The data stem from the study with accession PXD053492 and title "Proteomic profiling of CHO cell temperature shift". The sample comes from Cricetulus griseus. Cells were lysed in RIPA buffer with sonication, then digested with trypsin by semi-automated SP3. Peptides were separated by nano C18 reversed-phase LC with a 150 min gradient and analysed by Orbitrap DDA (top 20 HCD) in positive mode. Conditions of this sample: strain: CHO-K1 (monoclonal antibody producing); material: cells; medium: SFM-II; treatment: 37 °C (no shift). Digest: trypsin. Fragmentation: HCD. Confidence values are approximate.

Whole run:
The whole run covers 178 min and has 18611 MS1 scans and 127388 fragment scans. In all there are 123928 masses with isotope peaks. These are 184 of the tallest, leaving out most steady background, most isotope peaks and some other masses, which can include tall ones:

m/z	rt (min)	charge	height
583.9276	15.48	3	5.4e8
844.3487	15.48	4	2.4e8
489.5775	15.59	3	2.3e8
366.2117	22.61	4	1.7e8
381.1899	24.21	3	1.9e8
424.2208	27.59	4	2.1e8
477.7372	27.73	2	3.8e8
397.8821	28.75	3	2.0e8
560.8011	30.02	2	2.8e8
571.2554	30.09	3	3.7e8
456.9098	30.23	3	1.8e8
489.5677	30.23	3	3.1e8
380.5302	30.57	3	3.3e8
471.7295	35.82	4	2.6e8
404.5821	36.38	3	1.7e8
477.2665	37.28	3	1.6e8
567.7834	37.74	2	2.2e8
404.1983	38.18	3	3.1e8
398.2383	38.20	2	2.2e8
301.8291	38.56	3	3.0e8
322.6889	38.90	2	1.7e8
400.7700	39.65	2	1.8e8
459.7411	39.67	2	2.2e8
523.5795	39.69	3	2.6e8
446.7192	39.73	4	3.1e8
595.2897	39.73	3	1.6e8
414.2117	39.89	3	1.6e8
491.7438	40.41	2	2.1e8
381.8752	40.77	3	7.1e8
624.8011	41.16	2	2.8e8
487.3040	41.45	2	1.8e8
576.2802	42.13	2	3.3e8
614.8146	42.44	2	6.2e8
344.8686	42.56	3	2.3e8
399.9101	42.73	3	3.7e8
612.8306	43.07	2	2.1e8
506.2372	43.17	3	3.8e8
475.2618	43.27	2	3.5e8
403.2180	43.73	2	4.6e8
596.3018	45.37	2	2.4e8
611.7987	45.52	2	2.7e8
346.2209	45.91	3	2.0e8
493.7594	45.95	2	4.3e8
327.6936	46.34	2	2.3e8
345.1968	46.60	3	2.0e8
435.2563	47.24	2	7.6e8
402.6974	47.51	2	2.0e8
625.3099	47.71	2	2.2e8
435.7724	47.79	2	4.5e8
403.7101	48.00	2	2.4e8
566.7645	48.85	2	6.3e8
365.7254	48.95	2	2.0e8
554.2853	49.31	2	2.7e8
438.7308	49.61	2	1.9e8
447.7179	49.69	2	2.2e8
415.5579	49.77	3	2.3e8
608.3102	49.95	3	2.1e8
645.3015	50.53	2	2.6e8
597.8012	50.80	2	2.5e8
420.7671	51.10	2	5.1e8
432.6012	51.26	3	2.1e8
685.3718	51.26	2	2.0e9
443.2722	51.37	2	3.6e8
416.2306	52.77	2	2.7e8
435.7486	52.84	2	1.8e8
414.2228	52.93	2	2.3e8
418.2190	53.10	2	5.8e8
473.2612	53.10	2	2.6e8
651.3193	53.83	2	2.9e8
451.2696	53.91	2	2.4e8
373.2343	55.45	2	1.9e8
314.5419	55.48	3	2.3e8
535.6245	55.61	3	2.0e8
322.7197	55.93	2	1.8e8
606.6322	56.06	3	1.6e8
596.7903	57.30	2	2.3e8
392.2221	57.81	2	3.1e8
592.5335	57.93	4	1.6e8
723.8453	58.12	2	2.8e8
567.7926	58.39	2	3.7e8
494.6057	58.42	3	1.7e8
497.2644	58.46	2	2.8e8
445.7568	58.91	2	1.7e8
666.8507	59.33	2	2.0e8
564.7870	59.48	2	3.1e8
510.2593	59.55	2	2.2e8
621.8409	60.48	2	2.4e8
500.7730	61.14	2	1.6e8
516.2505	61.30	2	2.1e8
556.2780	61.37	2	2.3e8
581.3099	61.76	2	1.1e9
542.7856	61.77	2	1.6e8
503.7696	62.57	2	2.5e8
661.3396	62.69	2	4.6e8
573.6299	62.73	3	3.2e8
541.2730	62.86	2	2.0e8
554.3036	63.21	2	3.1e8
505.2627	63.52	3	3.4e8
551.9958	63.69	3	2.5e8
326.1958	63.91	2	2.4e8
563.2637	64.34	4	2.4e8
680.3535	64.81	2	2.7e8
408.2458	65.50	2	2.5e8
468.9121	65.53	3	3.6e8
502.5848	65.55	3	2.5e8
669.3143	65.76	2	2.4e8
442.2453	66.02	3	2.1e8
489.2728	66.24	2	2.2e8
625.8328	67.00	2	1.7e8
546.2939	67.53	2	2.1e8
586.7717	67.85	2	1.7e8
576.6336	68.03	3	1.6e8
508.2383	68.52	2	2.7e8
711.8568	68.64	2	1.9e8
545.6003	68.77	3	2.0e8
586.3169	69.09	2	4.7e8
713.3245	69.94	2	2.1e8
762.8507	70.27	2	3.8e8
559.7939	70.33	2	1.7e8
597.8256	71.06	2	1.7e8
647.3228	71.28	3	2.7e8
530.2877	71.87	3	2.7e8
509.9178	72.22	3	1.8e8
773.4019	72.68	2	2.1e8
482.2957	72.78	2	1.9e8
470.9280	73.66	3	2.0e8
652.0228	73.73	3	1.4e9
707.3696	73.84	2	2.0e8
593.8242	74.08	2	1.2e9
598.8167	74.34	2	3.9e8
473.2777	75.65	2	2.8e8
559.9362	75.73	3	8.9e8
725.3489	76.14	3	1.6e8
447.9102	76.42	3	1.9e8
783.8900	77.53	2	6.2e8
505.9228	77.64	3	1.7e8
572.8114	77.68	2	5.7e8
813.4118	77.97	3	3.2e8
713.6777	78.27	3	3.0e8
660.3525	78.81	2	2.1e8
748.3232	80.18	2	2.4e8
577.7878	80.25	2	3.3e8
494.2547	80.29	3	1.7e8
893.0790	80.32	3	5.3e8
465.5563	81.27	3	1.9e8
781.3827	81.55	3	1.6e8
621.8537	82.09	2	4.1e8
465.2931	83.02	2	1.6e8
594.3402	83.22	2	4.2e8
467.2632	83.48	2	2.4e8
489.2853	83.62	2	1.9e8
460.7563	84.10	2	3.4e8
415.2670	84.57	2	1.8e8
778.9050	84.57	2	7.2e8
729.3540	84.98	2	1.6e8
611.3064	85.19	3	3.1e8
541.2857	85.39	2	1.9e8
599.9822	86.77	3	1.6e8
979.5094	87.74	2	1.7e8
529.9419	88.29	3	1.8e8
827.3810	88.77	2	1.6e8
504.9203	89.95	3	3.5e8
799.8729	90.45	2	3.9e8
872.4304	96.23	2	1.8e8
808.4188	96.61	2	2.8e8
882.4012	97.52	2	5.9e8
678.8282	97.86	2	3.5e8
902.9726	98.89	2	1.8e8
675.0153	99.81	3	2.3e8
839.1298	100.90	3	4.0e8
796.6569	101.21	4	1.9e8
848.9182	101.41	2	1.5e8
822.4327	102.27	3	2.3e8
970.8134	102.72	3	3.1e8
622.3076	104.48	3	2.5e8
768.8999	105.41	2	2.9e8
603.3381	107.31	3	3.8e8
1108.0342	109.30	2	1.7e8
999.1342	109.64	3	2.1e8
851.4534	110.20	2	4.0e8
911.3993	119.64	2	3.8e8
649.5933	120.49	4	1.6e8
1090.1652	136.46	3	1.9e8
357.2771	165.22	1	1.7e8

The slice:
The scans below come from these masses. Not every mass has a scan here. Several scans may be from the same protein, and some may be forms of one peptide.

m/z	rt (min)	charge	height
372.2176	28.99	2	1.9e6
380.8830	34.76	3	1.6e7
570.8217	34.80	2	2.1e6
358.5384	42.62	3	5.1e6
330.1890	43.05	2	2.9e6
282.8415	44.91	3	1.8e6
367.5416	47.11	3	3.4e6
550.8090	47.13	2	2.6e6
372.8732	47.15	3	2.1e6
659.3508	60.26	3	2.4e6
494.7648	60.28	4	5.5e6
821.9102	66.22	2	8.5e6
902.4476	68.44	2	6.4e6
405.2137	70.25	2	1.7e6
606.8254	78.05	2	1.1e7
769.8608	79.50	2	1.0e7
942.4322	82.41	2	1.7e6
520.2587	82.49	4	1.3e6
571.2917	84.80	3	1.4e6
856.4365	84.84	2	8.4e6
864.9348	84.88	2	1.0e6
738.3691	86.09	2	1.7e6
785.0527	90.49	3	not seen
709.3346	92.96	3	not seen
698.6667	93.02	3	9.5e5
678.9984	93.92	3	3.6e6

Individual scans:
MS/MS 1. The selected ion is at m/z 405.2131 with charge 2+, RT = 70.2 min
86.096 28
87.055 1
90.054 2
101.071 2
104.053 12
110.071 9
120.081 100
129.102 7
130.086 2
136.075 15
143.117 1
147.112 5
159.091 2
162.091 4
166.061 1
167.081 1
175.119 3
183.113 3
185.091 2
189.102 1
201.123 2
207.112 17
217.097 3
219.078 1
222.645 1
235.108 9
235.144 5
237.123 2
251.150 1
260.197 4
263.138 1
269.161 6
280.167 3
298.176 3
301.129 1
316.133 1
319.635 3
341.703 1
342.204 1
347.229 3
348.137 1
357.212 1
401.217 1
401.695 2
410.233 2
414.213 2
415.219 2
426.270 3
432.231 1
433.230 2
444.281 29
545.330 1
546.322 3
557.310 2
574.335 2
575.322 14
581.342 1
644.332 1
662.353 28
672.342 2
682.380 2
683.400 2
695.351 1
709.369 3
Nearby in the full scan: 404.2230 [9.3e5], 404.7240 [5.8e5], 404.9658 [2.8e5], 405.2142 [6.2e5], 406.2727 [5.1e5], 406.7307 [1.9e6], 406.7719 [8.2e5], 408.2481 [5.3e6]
Matches:
  FSMPSLK [very high]
Fragment matches:
mz,ion
86.096,imm(L/I)
104.053,imm(M)
120.081,imm(F)
129.102,y1-H2O
130.086,y1-NH3
147.112,y1
167.081,internal PS-H2O
183.113,internal SL-H2O
185.091,internal PS
201.123,internal SL
207.112,a2
217.097,b2-H2O
219.078,internal SM
222.645,y4^2
235.108,b2
260.197,y2
280.167,internal PSL-H2O
298.176,internal PSL
316.133,internal SMP
347.229,y3
348.137,b3-H2O
426.270,y4-H2O
444.281,y4
557.310,y5-H2O
575.322,y5
662.353,y6

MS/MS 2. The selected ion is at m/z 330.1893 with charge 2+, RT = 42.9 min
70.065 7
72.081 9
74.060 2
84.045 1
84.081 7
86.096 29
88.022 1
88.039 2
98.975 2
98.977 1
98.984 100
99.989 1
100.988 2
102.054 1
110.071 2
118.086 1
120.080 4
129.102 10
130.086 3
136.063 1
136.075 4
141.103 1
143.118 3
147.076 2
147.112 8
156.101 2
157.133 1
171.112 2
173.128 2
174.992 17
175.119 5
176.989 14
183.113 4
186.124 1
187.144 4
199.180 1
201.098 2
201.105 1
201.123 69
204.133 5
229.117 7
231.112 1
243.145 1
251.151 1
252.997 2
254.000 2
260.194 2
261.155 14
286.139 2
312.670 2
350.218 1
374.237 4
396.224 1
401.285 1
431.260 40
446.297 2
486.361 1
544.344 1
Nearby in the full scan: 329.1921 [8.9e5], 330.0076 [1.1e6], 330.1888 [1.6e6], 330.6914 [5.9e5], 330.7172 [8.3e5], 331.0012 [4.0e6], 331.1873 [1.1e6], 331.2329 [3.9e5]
Matches:
  DLGLGGK [very high]
Fragment matches:
mz,ion
84.081,imm(K-NH3)
86.096,imm(L/I)
88.039,a1
129.102,y1-H2O
130.086,y1-NH3
143.118,internal LG-CO
147.112,y1
171.112,internal LG
186.124,y2-H2O
201.123,a2
204.133,y2
229.117,b2
243.145,y3-H2O
261.155,y3
286.139,b3
374.237,y4
431.260,y5
544.344,y6

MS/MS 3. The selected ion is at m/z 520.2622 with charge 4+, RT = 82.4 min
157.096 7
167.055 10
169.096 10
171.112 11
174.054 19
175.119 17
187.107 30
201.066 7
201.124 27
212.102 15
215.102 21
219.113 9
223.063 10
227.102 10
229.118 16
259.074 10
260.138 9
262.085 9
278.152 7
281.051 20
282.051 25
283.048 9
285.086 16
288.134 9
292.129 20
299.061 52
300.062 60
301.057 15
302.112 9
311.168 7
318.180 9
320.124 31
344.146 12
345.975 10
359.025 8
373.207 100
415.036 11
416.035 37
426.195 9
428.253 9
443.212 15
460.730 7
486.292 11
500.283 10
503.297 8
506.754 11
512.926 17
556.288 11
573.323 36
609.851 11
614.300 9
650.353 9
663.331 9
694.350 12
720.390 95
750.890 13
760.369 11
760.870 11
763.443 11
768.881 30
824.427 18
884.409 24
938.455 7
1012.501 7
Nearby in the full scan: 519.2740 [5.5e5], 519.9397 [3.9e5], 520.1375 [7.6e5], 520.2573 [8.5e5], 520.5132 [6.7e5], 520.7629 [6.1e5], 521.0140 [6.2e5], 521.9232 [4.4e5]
Matches:
  VDIDVPNVDVKGPEWHMK [high]
Fragment matches:
mz,ion
187.107,a2
215.102,b2
278.152,y2
443.212,b4
506.754,y8^2
512.926,y13^3
556.288,y9^2
663.331,y11^2
760.369,y13-NH3^2
760.870,y13-NH3^2+i
768.881,y13^2
884.409,y7
1012.501,y8

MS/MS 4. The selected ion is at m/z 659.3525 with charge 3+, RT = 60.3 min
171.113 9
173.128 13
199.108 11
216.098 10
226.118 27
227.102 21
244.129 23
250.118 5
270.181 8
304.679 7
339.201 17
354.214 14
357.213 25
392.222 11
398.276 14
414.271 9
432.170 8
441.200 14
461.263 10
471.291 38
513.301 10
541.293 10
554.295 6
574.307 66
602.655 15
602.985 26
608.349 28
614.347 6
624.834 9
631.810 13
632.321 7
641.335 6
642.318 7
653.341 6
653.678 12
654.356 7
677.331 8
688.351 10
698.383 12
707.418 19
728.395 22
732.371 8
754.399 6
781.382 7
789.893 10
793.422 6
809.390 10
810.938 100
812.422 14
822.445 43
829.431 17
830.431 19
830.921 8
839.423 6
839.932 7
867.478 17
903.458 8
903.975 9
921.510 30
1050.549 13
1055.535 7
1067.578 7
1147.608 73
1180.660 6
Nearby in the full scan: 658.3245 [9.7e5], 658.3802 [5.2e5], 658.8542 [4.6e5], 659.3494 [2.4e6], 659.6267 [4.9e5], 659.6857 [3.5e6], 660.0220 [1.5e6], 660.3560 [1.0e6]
Matches:
  GLKVDTNTPEVDVHGPGLK [very high]
Fragment matches:
mz,ion
171.113,b2
199.108,internal TP
216.098,internal TN
227.102,internal PE
304.679,y6^2
354.214,y7^2
398.276,b4
414.271,y4
432.170,internal DTNT
441.200,internal PEVD
461.263,y9^2
471.291,y5
513.301,b5
574.307,y11^2
602.655,y17^3
602.985,y17^3+i
608.349,y6
614.347,b6
624.834,y12^2
653.341,prec-H2O^3
653.678,prec-NH3^3
707.418,y7
728.395,b7
732.371,y14^2
781.382,y15-NH3^2
789.893,y15^2
812.422,b8-NH3
822.445,y8
829.431,b8
830.431,b16^2
830.921,y16-NH3^2
839.423,y16^2
903.458,y17^2
921.510,y9
1050.549,y10
1055.535,b10
1147.608,y11

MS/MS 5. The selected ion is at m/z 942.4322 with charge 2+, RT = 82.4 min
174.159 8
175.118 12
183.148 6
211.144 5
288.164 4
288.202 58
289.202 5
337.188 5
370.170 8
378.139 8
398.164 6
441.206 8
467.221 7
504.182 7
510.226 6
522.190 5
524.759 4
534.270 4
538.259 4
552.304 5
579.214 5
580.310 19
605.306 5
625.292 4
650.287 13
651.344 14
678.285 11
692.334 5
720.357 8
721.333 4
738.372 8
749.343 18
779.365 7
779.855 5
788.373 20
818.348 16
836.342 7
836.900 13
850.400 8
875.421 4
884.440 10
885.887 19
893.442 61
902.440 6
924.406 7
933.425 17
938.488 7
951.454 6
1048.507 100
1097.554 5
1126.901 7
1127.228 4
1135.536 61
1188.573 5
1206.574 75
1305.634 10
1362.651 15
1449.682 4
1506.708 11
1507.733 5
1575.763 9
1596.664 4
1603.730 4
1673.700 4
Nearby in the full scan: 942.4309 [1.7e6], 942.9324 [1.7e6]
Matches:
  LPS[Phospho]GSGVASPTTGSAMDIR [very high]
Fragment matches:
mz,ion
175.118,y1
183.148,a2
211.144,b2
288.202,y2
337.188,b4-H3PO4
378.139,b3
467.221,y9-H2O^2
504.182,b5-H2O
522.190,b5
524.759,y10^2
534.270,y4
579.214,b6
580.310,b7-H3PO4
605.306,y5
650.287,a7
651.344,b8-H3PO4
678.285,b7
692.334,y6
738.372,b9-H3PO4
788.373,y17-H3PO4^2
818.348,b9-H2O
836.342,b9
836.900,y18-H3PO4^2
850.400,y8
885.887,y18^2
893.442,prec-H3PO4^2
933.425,b10
951.454,y9
1048.507,y10
1135.536,y11
1188.573,y12-H2O
1206.574,y12
1305.634,y13
1362.651,y14
1449.682,y15
1506.708,y16
1575.763,y17-H3PO4
1596.664,b17
1673.700,y17

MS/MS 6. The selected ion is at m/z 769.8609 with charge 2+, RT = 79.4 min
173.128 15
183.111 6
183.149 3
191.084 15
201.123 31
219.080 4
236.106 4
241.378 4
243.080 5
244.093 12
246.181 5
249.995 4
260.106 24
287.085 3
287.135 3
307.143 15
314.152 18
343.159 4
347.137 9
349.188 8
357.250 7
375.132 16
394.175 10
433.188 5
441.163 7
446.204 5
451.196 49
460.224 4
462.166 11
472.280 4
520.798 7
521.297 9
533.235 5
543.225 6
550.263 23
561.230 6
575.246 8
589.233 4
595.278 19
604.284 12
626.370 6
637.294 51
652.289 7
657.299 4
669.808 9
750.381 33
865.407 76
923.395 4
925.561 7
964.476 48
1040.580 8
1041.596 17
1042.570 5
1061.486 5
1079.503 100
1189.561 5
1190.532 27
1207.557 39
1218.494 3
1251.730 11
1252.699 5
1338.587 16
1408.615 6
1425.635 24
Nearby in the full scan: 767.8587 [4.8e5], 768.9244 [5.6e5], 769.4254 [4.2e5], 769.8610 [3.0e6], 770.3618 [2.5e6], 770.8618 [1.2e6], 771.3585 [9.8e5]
Matches:
  ISMQDVDLSVGSC[Carbamidomethyl]K [very high]
Fragment matches:
mz,ion
173.128,a2
183.111,b2-H2O
191.084,internal SM-CO
201.123,b2
219.080,internal SM
244.093,internal QD
260.106,internal MQ
307.143,y2
314.152,b3-H2O
343.159,internal QDV
347.137,internal SMQ
375.132,internal MQD
394.175,y3
433.188,y4-H2O
451.196,y4
460.224,b4
462.166,internal SMQD
533.235,y5-NH3
550.263,y5
575.246,b5
595.278,y11-H2O^2
604.284,y11^2
637.294,y6
669.808,y12^2
750.381,y7
865.407,y8
964.476,y9
1061.486,y10-H2O
1079.503,y10
1189.561,y11-H2O
1190.532,y11-NH3
1207.557,y11
1408.615,y13-NH3
1425.635,y13

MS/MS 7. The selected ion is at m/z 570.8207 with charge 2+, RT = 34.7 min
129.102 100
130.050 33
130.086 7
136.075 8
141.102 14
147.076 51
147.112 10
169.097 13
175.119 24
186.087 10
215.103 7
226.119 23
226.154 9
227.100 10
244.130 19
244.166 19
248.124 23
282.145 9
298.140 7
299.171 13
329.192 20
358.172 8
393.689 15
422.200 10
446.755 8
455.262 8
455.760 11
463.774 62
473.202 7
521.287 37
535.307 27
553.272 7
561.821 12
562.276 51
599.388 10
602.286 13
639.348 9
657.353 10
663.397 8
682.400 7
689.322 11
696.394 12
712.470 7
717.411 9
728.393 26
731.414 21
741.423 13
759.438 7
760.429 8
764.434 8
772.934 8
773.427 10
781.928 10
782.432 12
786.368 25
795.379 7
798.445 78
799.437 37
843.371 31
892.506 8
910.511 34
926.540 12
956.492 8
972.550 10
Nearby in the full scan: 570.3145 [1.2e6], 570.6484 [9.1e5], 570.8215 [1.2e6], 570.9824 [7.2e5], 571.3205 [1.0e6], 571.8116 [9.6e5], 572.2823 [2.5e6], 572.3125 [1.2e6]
Matches:
  APEMIVQKPK [high]
Fragment matches:
mz,ion
129.102,y1-H2O
130.086,y1-NH3
141.102,a2
147.112,y1
169.097,b2
226.154,y2-H2O
244.166,y2
298.140,b3
535.307,y9^2
561.821,prec-H2O^2
599.388,y5
712.470,y6
972.550,y8

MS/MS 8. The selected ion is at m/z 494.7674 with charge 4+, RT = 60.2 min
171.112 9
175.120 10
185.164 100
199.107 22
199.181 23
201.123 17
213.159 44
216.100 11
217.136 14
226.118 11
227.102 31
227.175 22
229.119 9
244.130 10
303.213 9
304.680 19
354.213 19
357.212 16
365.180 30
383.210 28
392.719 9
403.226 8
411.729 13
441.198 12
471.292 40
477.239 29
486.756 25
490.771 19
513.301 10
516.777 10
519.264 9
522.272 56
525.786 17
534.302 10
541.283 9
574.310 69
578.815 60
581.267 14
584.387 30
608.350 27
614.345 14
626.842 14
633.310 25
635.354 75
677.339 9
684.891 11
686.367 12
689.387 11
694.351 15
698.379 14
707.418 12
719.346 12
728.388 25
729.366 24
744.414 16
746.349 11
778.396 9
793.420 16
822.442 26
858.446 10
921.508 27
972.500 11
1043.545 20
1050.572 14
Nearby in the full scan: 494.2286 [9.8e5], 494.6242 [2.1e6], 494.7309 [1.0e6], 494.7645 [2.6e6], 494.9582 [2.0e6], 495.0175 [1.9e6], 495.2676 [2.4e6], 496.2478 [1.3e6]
Same neutral mass as scan 4, at another charge and at about the same time. Recurring here: that scan's y6, y6^2, y7, y7^2, y8, y9, y10 and y11^2.
Matches:
  GLKVDTNTPEVDVHGPGLK [very high]
Fragment matches:
mz,ion
171.112,b2
304.680,y6^2
354.213,y7^2
383.210,y11^3
411.729,y8^2
441.198,internal PEVD
471.292,y5
513.301,b5
516.777,y10-H2O^2
519.264,b10-H2O^2
525.786,y10^2
574.310,y11^2
608.350,y6
614.345,b6
707.418,y7
728.388,b7
822.442,y8
921.508,y9
1050.572,y10

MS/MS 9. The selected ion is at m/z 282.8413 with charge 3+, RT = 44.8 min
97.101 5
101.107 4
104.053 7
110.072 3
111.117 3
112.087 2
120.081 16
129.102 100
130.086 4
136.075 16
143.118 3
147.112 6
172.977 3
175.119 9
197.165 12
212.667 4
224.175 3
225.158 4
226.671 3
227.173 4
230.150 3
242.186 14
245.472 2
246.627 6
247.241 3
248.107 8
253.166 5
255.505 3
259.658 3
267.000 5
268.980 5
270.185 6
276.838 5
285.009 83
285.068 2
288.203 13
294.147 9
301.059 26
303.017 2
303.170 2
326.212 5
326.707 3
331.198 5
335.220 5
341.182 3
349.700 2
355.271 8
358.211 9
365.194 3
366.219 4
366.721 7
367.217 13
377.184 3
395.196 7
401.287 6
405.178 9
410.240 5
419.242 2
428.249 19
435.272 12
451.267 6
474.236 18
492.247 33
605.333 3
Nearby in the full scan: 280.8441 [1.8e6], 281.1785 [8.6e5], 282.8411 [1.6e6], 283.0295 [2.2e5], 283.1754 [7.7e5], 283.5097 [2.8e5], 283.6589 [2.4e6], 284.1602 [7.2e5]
Matches:
  IKIPTM[Oxidation]K [very high]
Fragment matches:
mz,ion
101.107,imm(K)
104.053,imm(M)
129.102,y1-H2O
130.086,y1-NH3
147.112,y1
224.175,b2-H2O
225.158,b2-NH3
230.150,y2-CH4SO
242.186,b2
246.627,y4^2
276.838,prec-H2O^3
294.147,y2
303.170,y5^2
331.198,y3-CH4SO
335.220,y6-CH4SO^2
355.271,b3
358.211,y6-H2O^2
367.217,y6^2
377.184,y3-H2O
395.196,y3
428.249,y4-CH4SO
474.236,y4-H2O
492.247,y4
605.333,y5

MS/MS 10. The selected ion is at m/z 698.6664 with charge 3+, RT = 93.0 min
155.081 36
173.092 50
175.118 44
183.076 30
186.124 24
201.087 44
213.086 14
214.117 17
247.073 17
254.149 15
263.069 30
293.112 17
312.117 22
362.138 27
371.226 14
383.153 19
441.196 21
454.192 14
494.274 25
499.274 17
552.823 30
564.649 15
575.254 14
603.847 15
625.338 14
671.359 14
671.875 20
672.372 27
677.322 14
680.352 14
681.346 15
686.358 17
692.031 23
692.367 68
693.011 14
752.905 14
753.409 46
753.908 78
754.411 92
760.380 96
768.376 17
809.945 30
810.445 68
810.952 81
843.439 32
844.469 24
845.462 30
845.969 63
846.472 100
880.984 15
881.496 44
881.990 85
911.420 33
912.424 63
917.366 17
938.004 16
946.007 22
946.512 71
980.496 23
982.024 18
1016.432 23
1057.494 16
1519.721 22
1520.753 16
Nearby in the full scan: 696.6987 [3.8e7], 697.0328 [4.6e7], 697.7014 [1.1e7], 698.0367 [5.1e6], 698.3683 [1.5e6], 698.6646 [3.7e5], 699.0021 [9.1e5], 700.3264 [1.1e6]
Matches:
  M[Oxidation]DVNVPDVEVHGPEWNLK [high]
Fragment matches:
mz,ion
263.069,b2
362.138,b3
575.254,b5
760.380,y13^2
843.439,y7
980.496,y8

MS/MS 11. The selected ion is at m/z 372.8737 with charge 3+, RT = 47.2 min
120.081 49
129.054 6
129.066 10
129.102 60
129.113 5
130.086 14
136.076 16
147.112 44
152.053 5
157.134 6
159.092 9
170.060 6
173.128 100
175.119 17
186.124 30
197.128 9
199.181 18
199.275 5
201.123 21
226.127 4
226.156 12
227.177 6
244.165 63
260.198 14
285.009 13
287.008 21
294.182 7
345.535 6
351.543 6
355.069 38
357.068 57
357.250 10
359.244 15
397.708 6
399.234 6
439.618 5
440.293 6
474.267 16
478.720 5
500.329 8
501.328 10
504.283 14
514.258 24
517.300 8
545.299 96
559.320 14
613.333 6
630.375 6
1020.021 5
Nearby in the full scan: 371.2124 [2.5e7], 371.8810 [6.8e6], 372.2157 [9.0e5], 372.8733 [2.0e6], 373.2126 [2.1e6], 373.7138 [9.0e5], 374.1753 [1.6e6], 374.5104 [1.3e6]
Matches:
  GKGGVDVM[Oxidation]LPK [very high]
Fragment matches:
mz,ion
129.102,y1-H2O
130.086,y1-NH3
147.112,y1
186.124,b2
226.156,y2-H2O
244.165,y2
351.543,prec-CH4SO^3
357.250,y3
399.234,b5
504.283,y4
514.258,b6
613.333,b7

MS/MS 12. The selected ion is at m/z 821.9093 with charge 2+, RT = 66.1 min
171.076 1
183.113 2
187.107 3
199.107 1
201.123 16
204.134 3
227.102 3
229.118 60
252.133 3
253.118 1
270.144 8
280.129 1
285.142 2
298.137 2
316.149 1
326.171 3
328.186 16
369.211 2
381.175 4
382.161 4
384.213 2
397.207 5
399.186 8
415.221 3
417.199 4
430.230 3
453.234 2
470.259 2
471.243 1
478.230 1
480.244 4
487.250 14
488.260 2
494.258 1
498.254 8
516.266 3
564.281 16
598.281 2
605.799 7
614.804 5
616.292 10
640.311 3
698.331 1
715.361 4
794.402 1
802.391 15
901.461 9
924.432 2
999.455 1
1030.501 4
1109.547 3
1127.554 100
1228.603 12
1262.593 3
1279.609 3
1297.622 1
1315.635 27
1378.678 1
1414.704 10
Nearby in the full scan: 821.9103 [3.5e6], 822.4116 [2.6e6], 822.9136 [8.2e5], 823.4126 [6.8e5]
Matches:
  VEVSTPEVSVEGPEGK [very high]
Fragment matches:
mz,ion
187.107,y2-NH3
199.107,internal TP
201.123,a2
204.134,y2
227.102,internal PE
229.118,b2
316.149,y3-NH3
326.171,internal PEV
328.186,b3
397.207,b4-H2O
415.221,b4
417.199,internal EVST
430.230,y4
487.250,y5
498.254,b5-H2O
516.266,b5
564.281,y11^2
598.281,y6-H2O
605.799,y12-H2O^2
614.804,y12^2
616.292,y6
698.331,y7-NH3
715.361,y7
802.391,y8
901.461,y9
1030.501,y10
1109.547,y11-H2O
1127.554,y11
1228.603,y12
1297.622,y13-H2O
1315.635,y13
1414.704,y14

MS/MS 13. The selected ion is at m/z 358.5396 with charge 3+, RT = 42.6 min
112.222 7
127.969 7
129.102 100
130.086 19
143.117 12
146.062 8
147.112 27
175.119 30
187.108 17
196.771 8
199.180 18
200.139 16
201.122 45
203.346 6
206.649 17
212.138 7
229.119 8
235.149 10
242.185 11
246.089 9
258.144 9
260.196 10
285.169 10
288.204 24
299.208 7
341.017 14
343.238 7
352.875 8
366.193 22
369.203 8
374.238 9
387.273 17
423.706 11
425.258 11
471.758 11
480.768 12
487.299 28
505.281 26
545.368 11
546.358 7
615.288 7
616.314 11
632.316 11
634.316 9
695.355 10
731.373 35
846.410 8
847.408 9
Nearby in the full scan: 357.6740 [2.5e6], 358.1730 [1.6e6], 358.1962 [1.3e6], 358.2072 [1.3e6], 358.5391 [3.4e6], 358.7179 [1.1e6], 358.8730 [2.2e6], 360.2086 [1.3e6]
Matches:
  LKTPEMNIK [very high]
Fragment matches:
mz,ion
129.102,y1-H2O
130.086,y1-NH3
147.112,y1
212.138,b4-NH3^2
242.185,b2
260.196,y2
285.169,b5^2
343.238,b3
366.193,y6^2
374.238,y3
471.758,y8-H2O^2
480.768,y8^2
505.281,y4
616.314,y5-H2O
634.316,y5
731.373,y6

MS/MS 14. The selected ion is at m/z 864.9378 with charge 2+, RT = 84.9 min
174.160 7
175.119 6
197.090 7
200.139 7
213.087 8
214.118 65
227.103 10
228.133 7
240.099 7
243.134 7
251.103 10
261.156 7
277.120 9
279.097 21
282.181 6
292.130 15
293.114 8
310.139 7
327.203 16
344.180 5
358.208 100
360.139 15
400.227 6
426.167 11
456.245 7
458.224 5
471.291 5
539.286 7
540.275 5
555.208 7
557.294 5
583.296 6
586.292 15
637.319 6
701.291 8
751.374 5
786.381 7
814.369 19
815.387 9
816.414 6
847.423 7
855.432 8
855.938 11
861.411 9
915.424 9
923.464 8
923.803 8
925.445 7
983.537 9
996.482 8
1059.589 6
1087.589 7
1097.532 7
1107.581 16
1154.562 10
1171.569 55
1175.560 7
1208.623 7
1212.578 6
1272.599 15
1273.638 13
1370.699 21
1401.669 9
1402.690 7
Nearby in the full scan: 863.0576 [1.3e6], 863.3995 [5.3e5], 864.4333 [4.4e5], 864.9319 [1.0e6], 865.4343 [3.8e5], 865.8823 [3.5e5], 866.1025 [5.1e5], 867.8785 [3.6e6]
Matches:
  VNIETPNVNM[Oxidation]EIPGGK isolated at M+1 [very high]
Fragment matches:
mz,ion
197.090,b2-NH3
200.139,internal NI-CO
214.118,b2
228.133,internal NI
243.134,internal IE
261.156,y3
327.203,b3
344.180,internal IET
358.208,y4
456.245,b4
458.224,internal NIET
471.291,y5
539.286,b5-H2O
557.294,b5
586.292,y11^2
637.319,b6-NH3
701.291,internal PNVNM[Oxidation]E
855.432,prec-H2O^2
855.938,prec-H2O^2+i
861.411,y8
1107.581,y11-CH4SO
1154.562,y11-NH3
1171.569,y11
1208.623,y12-CH4SO
1401.669,y13

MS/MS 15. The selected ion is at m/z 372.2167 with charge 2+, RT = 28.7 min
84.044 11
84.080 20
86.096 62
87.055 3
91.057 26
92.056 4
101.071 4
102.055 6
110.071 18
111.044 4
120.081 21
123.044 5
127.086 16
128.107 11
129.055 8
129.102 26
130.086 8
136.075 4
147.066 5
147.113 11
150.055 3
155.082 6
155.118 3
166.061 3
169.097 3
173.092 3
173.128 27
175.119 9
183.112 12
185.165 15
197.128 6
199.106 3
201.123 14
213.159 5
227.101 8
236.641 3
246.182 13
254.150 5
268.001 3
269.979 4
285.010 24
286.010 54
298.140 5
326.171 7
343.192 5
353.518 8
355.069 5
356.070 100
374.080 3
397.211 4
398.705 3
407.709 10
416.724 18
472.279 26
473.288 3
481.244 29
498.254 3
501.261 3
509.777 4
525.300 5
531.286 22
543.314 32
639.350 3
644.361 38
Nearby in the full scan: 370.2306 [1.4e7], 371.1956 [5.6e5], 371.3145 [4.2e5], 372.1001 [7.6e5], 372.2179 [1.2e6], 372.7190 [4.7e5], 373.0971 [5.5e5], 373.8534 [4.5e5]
Matches:
  VTAPEVK [very high]
Fragment matches:
mz,ion
84.044,imm(E-H2O)
84.080,imm(K-NH3)
102.055,imm(E)
129.102,y1-H2O
130.086,y1-NH3
147.113,y1
173.128,a2
183.112,b2-H2O
201.123,b2
236.641,y4^2
246.182,y2
254.150,b3-H2O
298.140,internal APE
326.171,internal PEV
472.279,y4
498.254,b5
525.300,y5-H2O
543.314,y5
644.361,y6

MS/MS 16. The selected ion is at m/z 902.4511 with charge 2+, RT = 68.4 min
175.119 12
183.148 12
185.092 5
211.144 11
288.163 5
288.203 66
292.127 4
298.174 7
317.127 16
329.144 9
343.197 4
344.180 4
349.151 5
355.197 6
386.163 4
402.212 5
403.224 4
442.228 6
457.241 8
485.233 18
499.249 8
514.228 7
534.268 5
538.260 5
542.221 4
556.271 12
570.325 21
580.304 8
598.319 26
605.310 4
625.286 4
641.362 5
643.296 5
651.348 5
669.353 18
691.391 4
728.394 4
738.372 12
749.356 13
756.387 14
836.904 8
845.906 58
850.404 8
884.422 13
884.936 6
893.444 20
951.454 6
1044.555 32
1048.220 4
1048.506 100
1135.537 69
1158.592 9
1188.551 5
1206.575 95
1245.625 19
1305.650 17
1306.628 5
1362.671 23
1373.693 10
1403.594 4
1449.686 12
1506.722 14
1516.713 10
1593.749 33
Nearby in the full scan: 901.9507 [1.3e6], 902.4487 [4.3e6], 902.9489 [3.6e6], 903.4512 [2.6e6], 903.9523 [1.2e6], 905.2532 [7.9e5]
Compared with scan 5, this peptide measures about 79.96 Da lighter. The peaks in common include that scan's y9, y10, y11, y12, y13, y14, y15 and y16. Shifted by that mass: that scan's b3 to 298.174, b5 to 442.228, b6 to 499.249, b7 to 598.319, b9 to 756.387.
Matches:
  LPSGSGVASPTTGSAMDIR [very high]
Fragment matches:
mz,ion
175.119,y1
183.148,a2
185.092,internal PS
211.144,b2
288.203,y2
298.174,b3
329.144,internal PSGS
355.197,b4
403.224,y3
442.228,b5
485.233,internal PSGSGV
499.249,b6
534.268,y4
570.325,a7
580.304,b7-H2O
598.319,b7
605.310,y5
641.362,a8
651.348,b8-H2O
669.353,b8
728.394,a9
738.372,b9-H2O
749.356,y7
756.387,b9
836.904,y18-H2O^2
845.906,y18^2
850.404,y8
893.444,prec-H2O^2
951.454,y9
1048.506,y10
1135.537,y11
1188.551,y12-H2O
1206.575,y12
1305.650,y13
1362.671,y14
1449.686,y15
1506.722,y16
1593.749,y17

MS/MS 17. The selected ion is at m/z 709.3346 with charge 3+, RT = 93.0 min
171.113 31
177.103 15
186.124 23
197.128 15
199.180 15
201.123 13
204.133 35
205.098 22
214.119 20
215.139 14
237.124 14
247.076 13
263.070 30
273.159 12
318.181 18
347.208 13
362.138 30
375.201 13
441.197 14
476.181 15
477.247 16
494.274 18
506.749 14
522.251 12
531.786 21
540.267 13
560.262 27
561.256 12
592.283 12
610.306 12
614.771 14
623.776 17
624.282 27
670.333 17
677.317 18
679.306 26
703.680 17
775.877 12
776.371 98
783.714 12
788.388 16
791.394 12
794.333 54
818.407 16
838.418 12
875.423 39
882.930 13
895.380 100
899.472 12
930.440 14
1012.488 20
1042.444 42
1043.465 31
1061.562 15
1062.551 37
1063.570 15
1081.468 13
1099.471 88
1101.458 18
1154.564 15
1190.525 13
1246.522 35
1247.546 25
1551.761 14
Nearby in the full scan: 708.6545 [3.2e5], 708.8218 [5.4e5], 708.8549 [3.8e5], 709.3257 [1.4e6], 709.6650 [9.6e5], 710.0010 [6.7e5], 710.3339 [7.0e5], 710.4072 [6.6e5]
Matches:
  M[Oxidation]DVNVPDVEVHGPEW[Dioxidation]NLK [very low]
Fragment matches:
mz,ion
263.070,b2
362.138,b3
441.197,internal PDVE
476.181,b4
506.749,y8^2
540.267,internal PDVEV
670.333,y11^2
776.371,y13^2
818.407,y6
875.423,y7
882.930,y15^2
1012.488,y8
1551.761,y13

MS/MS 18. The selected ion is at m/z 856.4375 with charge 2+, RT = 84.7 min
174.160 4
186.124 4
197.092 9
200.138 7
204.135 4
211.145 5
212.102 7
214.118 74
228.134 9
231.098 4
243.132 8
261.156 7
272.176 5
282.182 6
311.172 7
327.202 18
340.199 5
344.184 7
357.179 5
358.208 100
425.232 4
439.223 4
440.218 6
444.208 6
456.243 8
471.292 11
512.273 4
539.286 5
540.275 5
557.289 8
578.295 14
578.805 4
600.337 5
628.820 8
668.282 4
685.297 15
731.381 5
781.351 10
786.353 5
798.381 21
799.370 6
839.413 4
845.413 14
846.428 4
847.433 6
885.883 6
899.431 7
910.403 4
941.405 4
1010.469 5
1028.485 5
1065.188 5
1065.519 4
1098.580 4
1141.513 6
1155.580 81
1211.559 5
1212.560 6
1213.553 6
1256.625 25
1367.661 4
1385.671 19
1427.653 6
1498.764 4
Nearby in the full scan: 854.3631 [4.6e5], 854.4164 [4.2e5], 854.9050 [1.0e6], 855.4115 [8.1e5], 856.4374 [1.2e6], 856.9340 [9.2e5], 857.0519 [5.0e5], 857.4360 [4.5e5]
Matches:
  VNIETPNVNMEIPGGK [very high]
Fragment matches:
mz,ion
186.124,a2
197.092,b2-NH3
200.138,internal NI-CO
204.135,y2
211.145,internal IP
212.102,internal PN
214.118,b2
228.134,internal NI
231.098,internal ET
243.132,internal IE
261.156,y3
311.172,internal PNV
327.202,b3
340.199,y4-H2O
344.184,internal IET
357.179,internal NIE
358.208,y4
439.223,b4-NH3
456.243,b4
471.292,y5
539.286,b5-H2O
540.275,b5-NH3
557.289,b5
578.295,y11^2
600.337,y6
628.820,y12^2
685.297,internal PNVNME
731.381,y7
798.381,y15-NH3^2
845.413,y8
847.433,prec-H2O^2
1155.580,y11
1256.625,y12
1367.661,y13-H2O
1385.671,y13
1498.764,y14

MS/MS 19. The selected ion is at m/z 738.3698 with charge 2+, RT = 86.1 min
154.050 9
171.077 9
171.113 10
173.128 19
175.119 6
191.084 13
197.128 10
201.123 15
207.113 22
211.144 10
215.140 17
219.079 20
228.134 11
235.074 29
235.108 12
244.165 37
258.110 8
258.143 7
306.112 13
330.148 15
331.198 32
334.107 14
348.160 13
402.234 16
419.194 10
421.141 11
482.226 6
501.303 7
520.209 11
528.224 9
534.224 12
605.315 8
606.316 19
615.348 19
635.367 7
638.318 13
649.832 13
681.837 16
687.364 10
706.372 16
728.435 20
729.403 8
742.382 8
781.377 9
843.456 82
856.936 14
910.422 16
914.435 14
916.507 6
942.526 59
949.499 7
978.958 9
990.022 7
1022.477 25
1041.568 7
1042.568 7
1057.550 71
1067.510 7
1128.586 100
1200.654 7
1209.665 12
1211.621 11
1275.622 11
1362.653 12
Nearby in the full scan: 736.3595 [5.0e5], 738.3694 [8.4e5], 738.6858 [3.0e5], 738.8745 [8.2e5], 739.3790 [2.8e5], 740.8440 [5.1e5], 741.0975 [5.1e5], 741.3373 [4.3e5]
Matches:
  ISM[Oxidation]ADVDLNVASPK [very high]
Fragment matches:
mz,ion
171.113,internal VA
173.128,a2
191.084,internal M[Oxidation]A-CO
201.123,b2
219.079,internal M[Oxidation]A
228.134,internal LN
235.074,internal SM[Oxidation]
244.165,y2
258.143,internal VAS
306.112,internal SM[Oxidation]A
330.148,b3-H2O
331.198,y3
334.107,internal M[Oxidation]AD
348.160,b3
402.234,y4
419.194,b4
421.141,internal SM[Oxidation]AD
501.303,y5
534.224,b5
606.316,y12-CH4SO^2
615.348,y6
638.318,y12^2
649.832,y13-CH4SO^2
681.837,y13^2
706.372,prec-CH4SO^2
728.435,y7
843.456,y8
942.526,y9
1057.550,y10
1128.586,y11
1211.621,y12-CH4SO
1275.622,y12
1362.653,y13

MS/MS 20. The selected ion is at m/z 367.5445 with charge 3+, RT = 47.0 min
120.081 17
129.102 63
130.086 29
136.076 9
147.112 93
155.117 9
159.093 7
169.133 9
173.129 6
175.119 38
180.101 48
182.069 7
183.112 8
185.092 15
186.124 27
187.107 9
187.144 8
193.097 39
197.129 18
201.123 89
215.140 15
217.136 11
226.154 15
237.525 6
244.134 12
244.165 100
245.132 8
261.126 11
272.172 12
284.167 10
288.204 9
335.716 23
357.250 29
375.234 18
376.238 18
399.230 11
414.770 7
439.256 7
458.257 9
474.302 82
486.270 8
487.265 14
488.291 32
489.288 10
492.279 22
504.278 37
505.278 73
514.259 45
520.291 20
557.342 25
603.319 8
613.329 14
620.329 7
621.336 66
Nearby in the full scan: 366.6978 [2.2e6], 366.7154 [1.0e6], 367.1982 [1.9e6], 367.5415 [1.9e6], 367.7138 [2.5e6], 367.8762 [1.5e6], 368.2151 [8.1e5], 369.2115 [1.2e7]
Relative to scan 11, the neutral mass is about 15.99 Da lighter. Recurring here: scan 11's b2, b5, b6, b7, y1, y2 and y3. Shifted by that mass: that scan's y4 to 488.291.
Matches:
  GKGGVDVMLPK [high]
Fragment matches:
mz,ion
129.102,y1-H2O
130.086,y1-NH3
147.112,y1
186.124,b2
226.154,y2-H2O
244.165,y2
357.250,y3
399.230,b5
458.257,y9^2
486.270,a6
488.291,y4
514.259,b6
613.329,b7

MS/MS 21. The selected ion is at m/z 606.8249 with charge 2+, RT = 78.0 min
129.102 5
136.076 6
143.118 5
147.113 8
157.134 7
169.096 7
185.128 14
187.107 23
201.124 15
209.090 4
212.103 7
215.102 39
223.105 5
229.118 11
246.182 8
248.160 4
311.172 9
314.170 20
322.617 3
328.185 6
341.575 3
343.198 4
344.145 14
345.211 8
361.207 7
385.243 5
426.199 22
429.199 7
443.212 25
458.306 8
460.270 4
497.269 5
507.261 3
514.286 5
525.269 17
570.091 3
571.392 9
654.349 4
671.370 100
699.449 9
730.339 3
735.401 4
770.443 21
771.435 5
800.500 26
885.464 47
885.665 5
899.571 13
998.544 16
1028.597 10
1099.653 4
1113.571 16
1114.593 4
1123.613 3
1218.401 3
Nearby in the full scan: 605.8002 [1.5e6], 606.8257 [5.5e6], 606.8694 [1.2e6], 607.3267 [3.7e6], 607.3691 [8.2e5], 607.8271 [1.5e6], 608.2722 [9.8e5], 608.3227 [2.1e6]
Relative to scan 3, this peptide measures about 865.38 Da lighter. Recurring here: that scan's b2 and b4. Shifted by that mass: that scan's y8 to 147.113 (y1 here).
Matches:
  VDIDVPNVDVK [very high]
Fragment matches:
mz,ion
129.102,y1-H2O
147.113,y1
187.107,a2
201.124,internal DI-CO
212.103,internal PN
215.102,b2
229.118,internal DI
246.182,y2
311.172,internal VPN
328.185,b3
343.198,y3-H2O
344.145,internal DID
361.207,y3
426.199,internal DVPN
443.212,b4
460.270,y4
654.349,y6-NH3
671.370,y6
770.443,y7
885.464,y8
998.544,y9
1113.571,y10
Likely co-fragmented peptide: LAEVTQIAIVR (2+), giving b2 185.128, b3 314.170, y4 458.306, b5 514.286, y5 571.392, y6 699.449, y7 800.500

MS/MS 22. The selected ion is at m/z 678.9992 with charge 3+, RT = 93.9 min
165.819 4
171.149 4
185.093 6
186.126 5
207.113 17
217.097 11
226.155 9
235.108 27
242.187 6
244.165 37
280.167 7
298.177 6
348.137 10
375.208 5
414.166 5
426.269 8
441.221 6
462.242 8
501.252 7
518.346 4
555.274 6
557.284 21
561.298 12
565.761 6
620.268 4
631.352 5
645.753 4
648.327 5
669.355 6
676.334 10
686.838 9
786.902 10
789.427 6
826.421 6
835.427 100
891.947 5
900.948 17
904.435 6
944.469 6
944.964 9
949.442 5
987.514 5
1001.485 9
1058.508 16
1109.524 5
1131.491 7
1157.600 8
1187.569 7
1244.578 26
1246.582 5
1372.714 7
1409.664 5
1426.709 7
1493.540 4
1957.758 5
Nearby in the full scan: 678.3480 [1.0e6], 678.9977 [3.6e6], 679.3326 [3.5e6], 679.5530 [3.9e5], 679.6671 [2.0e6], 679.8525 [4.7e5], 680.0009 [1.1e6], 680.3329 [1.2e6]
Matches:
  FSMPSLKGEGPDLDVSMPK [very high]
Fragment matches:
mz,ion
185.093,internal PS
186.126,internal KG
207.113,a2
217.097,b2-H2O
226.155,y2-H2O
235.108,b2
242.187,internal LK
244.165,y2
280.167,internal PSL-H2O
298.177,internal PSL
348.137,b3-H2O
375.208,y3
426.269,internal PSLK
462.242,y4
501.252,y9^2
557.284,b11-H2O^2
561.298,y5
676.334,y6
686.838,y13^2
786.902,y15^2
789.427,y7
826.421,y16-H2O^2
835.427,y16^2
891.947,y17-H2O^2
900.948,y17^2
904.435,y8
944.469,y18^2
944.964,y18^2+i
1001.485,y9
1058.508,y10
1187.569,y11
1244.578,y12
1246.582,b12

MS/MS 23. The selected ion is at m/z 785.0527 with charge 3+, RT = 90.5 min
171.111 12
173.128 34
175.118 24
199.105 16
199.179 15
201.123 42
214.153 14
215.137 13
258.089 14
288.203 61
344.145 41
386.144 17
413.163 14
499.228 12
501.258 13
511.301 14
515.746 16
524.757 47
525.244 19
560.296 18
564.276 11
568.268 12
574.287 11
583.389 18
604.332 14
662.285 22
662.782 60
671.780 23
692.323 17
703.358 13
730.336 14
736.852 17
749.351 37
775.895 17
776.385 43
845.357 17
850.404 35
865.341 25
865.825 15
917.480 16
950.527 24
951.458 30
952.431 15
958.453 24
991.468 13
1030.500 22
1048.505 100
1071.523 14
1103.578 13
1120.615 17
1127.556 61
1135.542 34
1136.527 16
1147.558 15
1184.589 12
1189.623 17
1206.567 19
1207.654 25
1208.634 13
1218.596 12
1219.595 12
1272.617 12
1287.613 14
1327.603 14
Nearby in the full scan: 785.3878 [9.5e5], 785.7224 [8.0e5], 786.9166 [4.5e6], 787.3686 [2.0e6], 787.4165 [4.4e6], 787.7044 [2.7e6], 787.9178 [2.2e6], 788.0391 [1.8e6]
Relative to scan 5, this peptide measures about 469.29 Da heavier. Shared peaks include scan 5's y1, y2, y6, y8, y9, y11 and y12. Shifted by that mass: that scan's b6 to 1048.505 (b10 here), b7 to 1147.558 (b11 here).
Matches:
  TVIRLPS[Phospho]GSGVASPTTGSAMDIR [low]
  TVIRLPSGS[Phospho]GVASPTTGSAMDIR [low]
The site of the modification is ambiguous.
Fragment matches for the leading candidate:
mz,ion
171.111,internal VA
173.128,a2
175.118,y1
199.105,internal PT
201.123,b2
288.203,y2
515.746,y10-H2O^2
524.757,b10^2
568.268,y11^2
574.287,b11^2
583.389,b5
604.332,b13-H3PO4^2
692.323,y6
749.351,y7
850.404,y8
950.527,b10-H3PO4
951.458,y9
1030.500,b10-H2O
1048.505,b10
1135.542,y11
1147.558,b11
1206.567,y12
1207.654,b13-H3PO4
1218.596,b12
1219.595,b12+i
1287.613,y13-H2O

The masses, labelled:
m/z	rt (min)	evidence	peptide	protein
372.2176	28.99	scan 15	VTAPEVK	Ahnak
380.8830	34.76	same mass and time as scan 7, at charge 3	APEMIVQKPK	Ahnak
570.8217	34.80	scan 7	APEMIVQKPK	Ahnak
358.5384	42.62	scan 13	LKTPEMNIK	Ahnak
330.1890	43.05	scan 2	DLGLGGK	Ahnak
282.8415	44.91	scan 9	IKIPTM[Oxidation]K	Ahnak
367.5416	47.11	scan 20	GKGGVDVMLPK	Ahnak
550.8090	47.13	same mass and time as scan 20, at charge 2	GKGGVDVMLPK	Ahnak
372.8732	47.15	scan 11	GKGGVDVM[Oxidation]LPK	Ahnak
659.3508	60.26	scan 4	GLKVDTNTPEVDVHGPGLK	Ahnak
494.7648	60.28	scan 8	GLKVDTNTPEVDVHGPGLK	Ahnak
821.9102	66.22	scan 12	VEVSTPEVSVEGPEGK	Ahnak
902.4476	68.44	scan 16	LPSGSGVASPTTGSAMDIR	Ahnak
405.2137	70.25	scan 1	FSMPSLK	Ahnak
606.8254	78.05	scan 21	VDIDVPNVDVK	Ahnak
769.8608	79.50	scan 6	ISMQDVDLSVGSC[Carbamidomethyl]K	Ahnak
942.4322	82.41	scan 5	LPS[Phospho]GSGVASPTTGSAMDIR	Ahnak
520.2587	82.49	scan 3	VDIDVPNVDVKGPEWHMK	Ahnak
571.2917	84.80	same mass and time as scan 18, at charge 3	VNIETPNVNMEIPGGK	Ahnak
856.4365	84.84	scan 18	VNIETPNVNMEIPGGK	Ahnak
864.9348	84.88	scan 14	VNIETPNVNM[Oxidation]EIPGGK isolated at M+1	Ahnak
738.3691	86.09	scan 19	ISM[Oxidation]ADVDLNVASPK	Ahnak
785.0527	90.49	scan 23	TVIRLPS[Phospho]GSGVASPTTGSAMDIR (site uncertain)	Ahnak
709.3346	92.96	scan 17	M[Oxidation]DVNVPDVEVHGPEW[Dioxidation]NLK (only a guess)	Ahnak, if the peptide is right
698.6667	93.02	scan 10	M[Oxidation]DVNVPDVEVHGPEWNLK	Ahnak
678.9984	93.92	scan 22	FSMPSLKGEGPDLDVSMPK	Ahnak

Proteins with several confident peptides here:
- Scans 1, 2, 3, 4, 5, 6, 7, 8, 9, 10, 11, 12, 13, 14, 15, 16, 18, 19, 20, 21, 22 and 23: 18 peptides of Neuroblast differentiation-associated protein AHNAK isoform X20 (Ahnak, A0A9J7GVT0). These scans cover residues 205-227, 266-272, 307-313, 492-515, 522-528, 571-595, 612-629, 666-681, 730-748, 785-800, 859-876, 934-942 and 1006-1024 of its 5551 residues. Scan 17 may belong here too.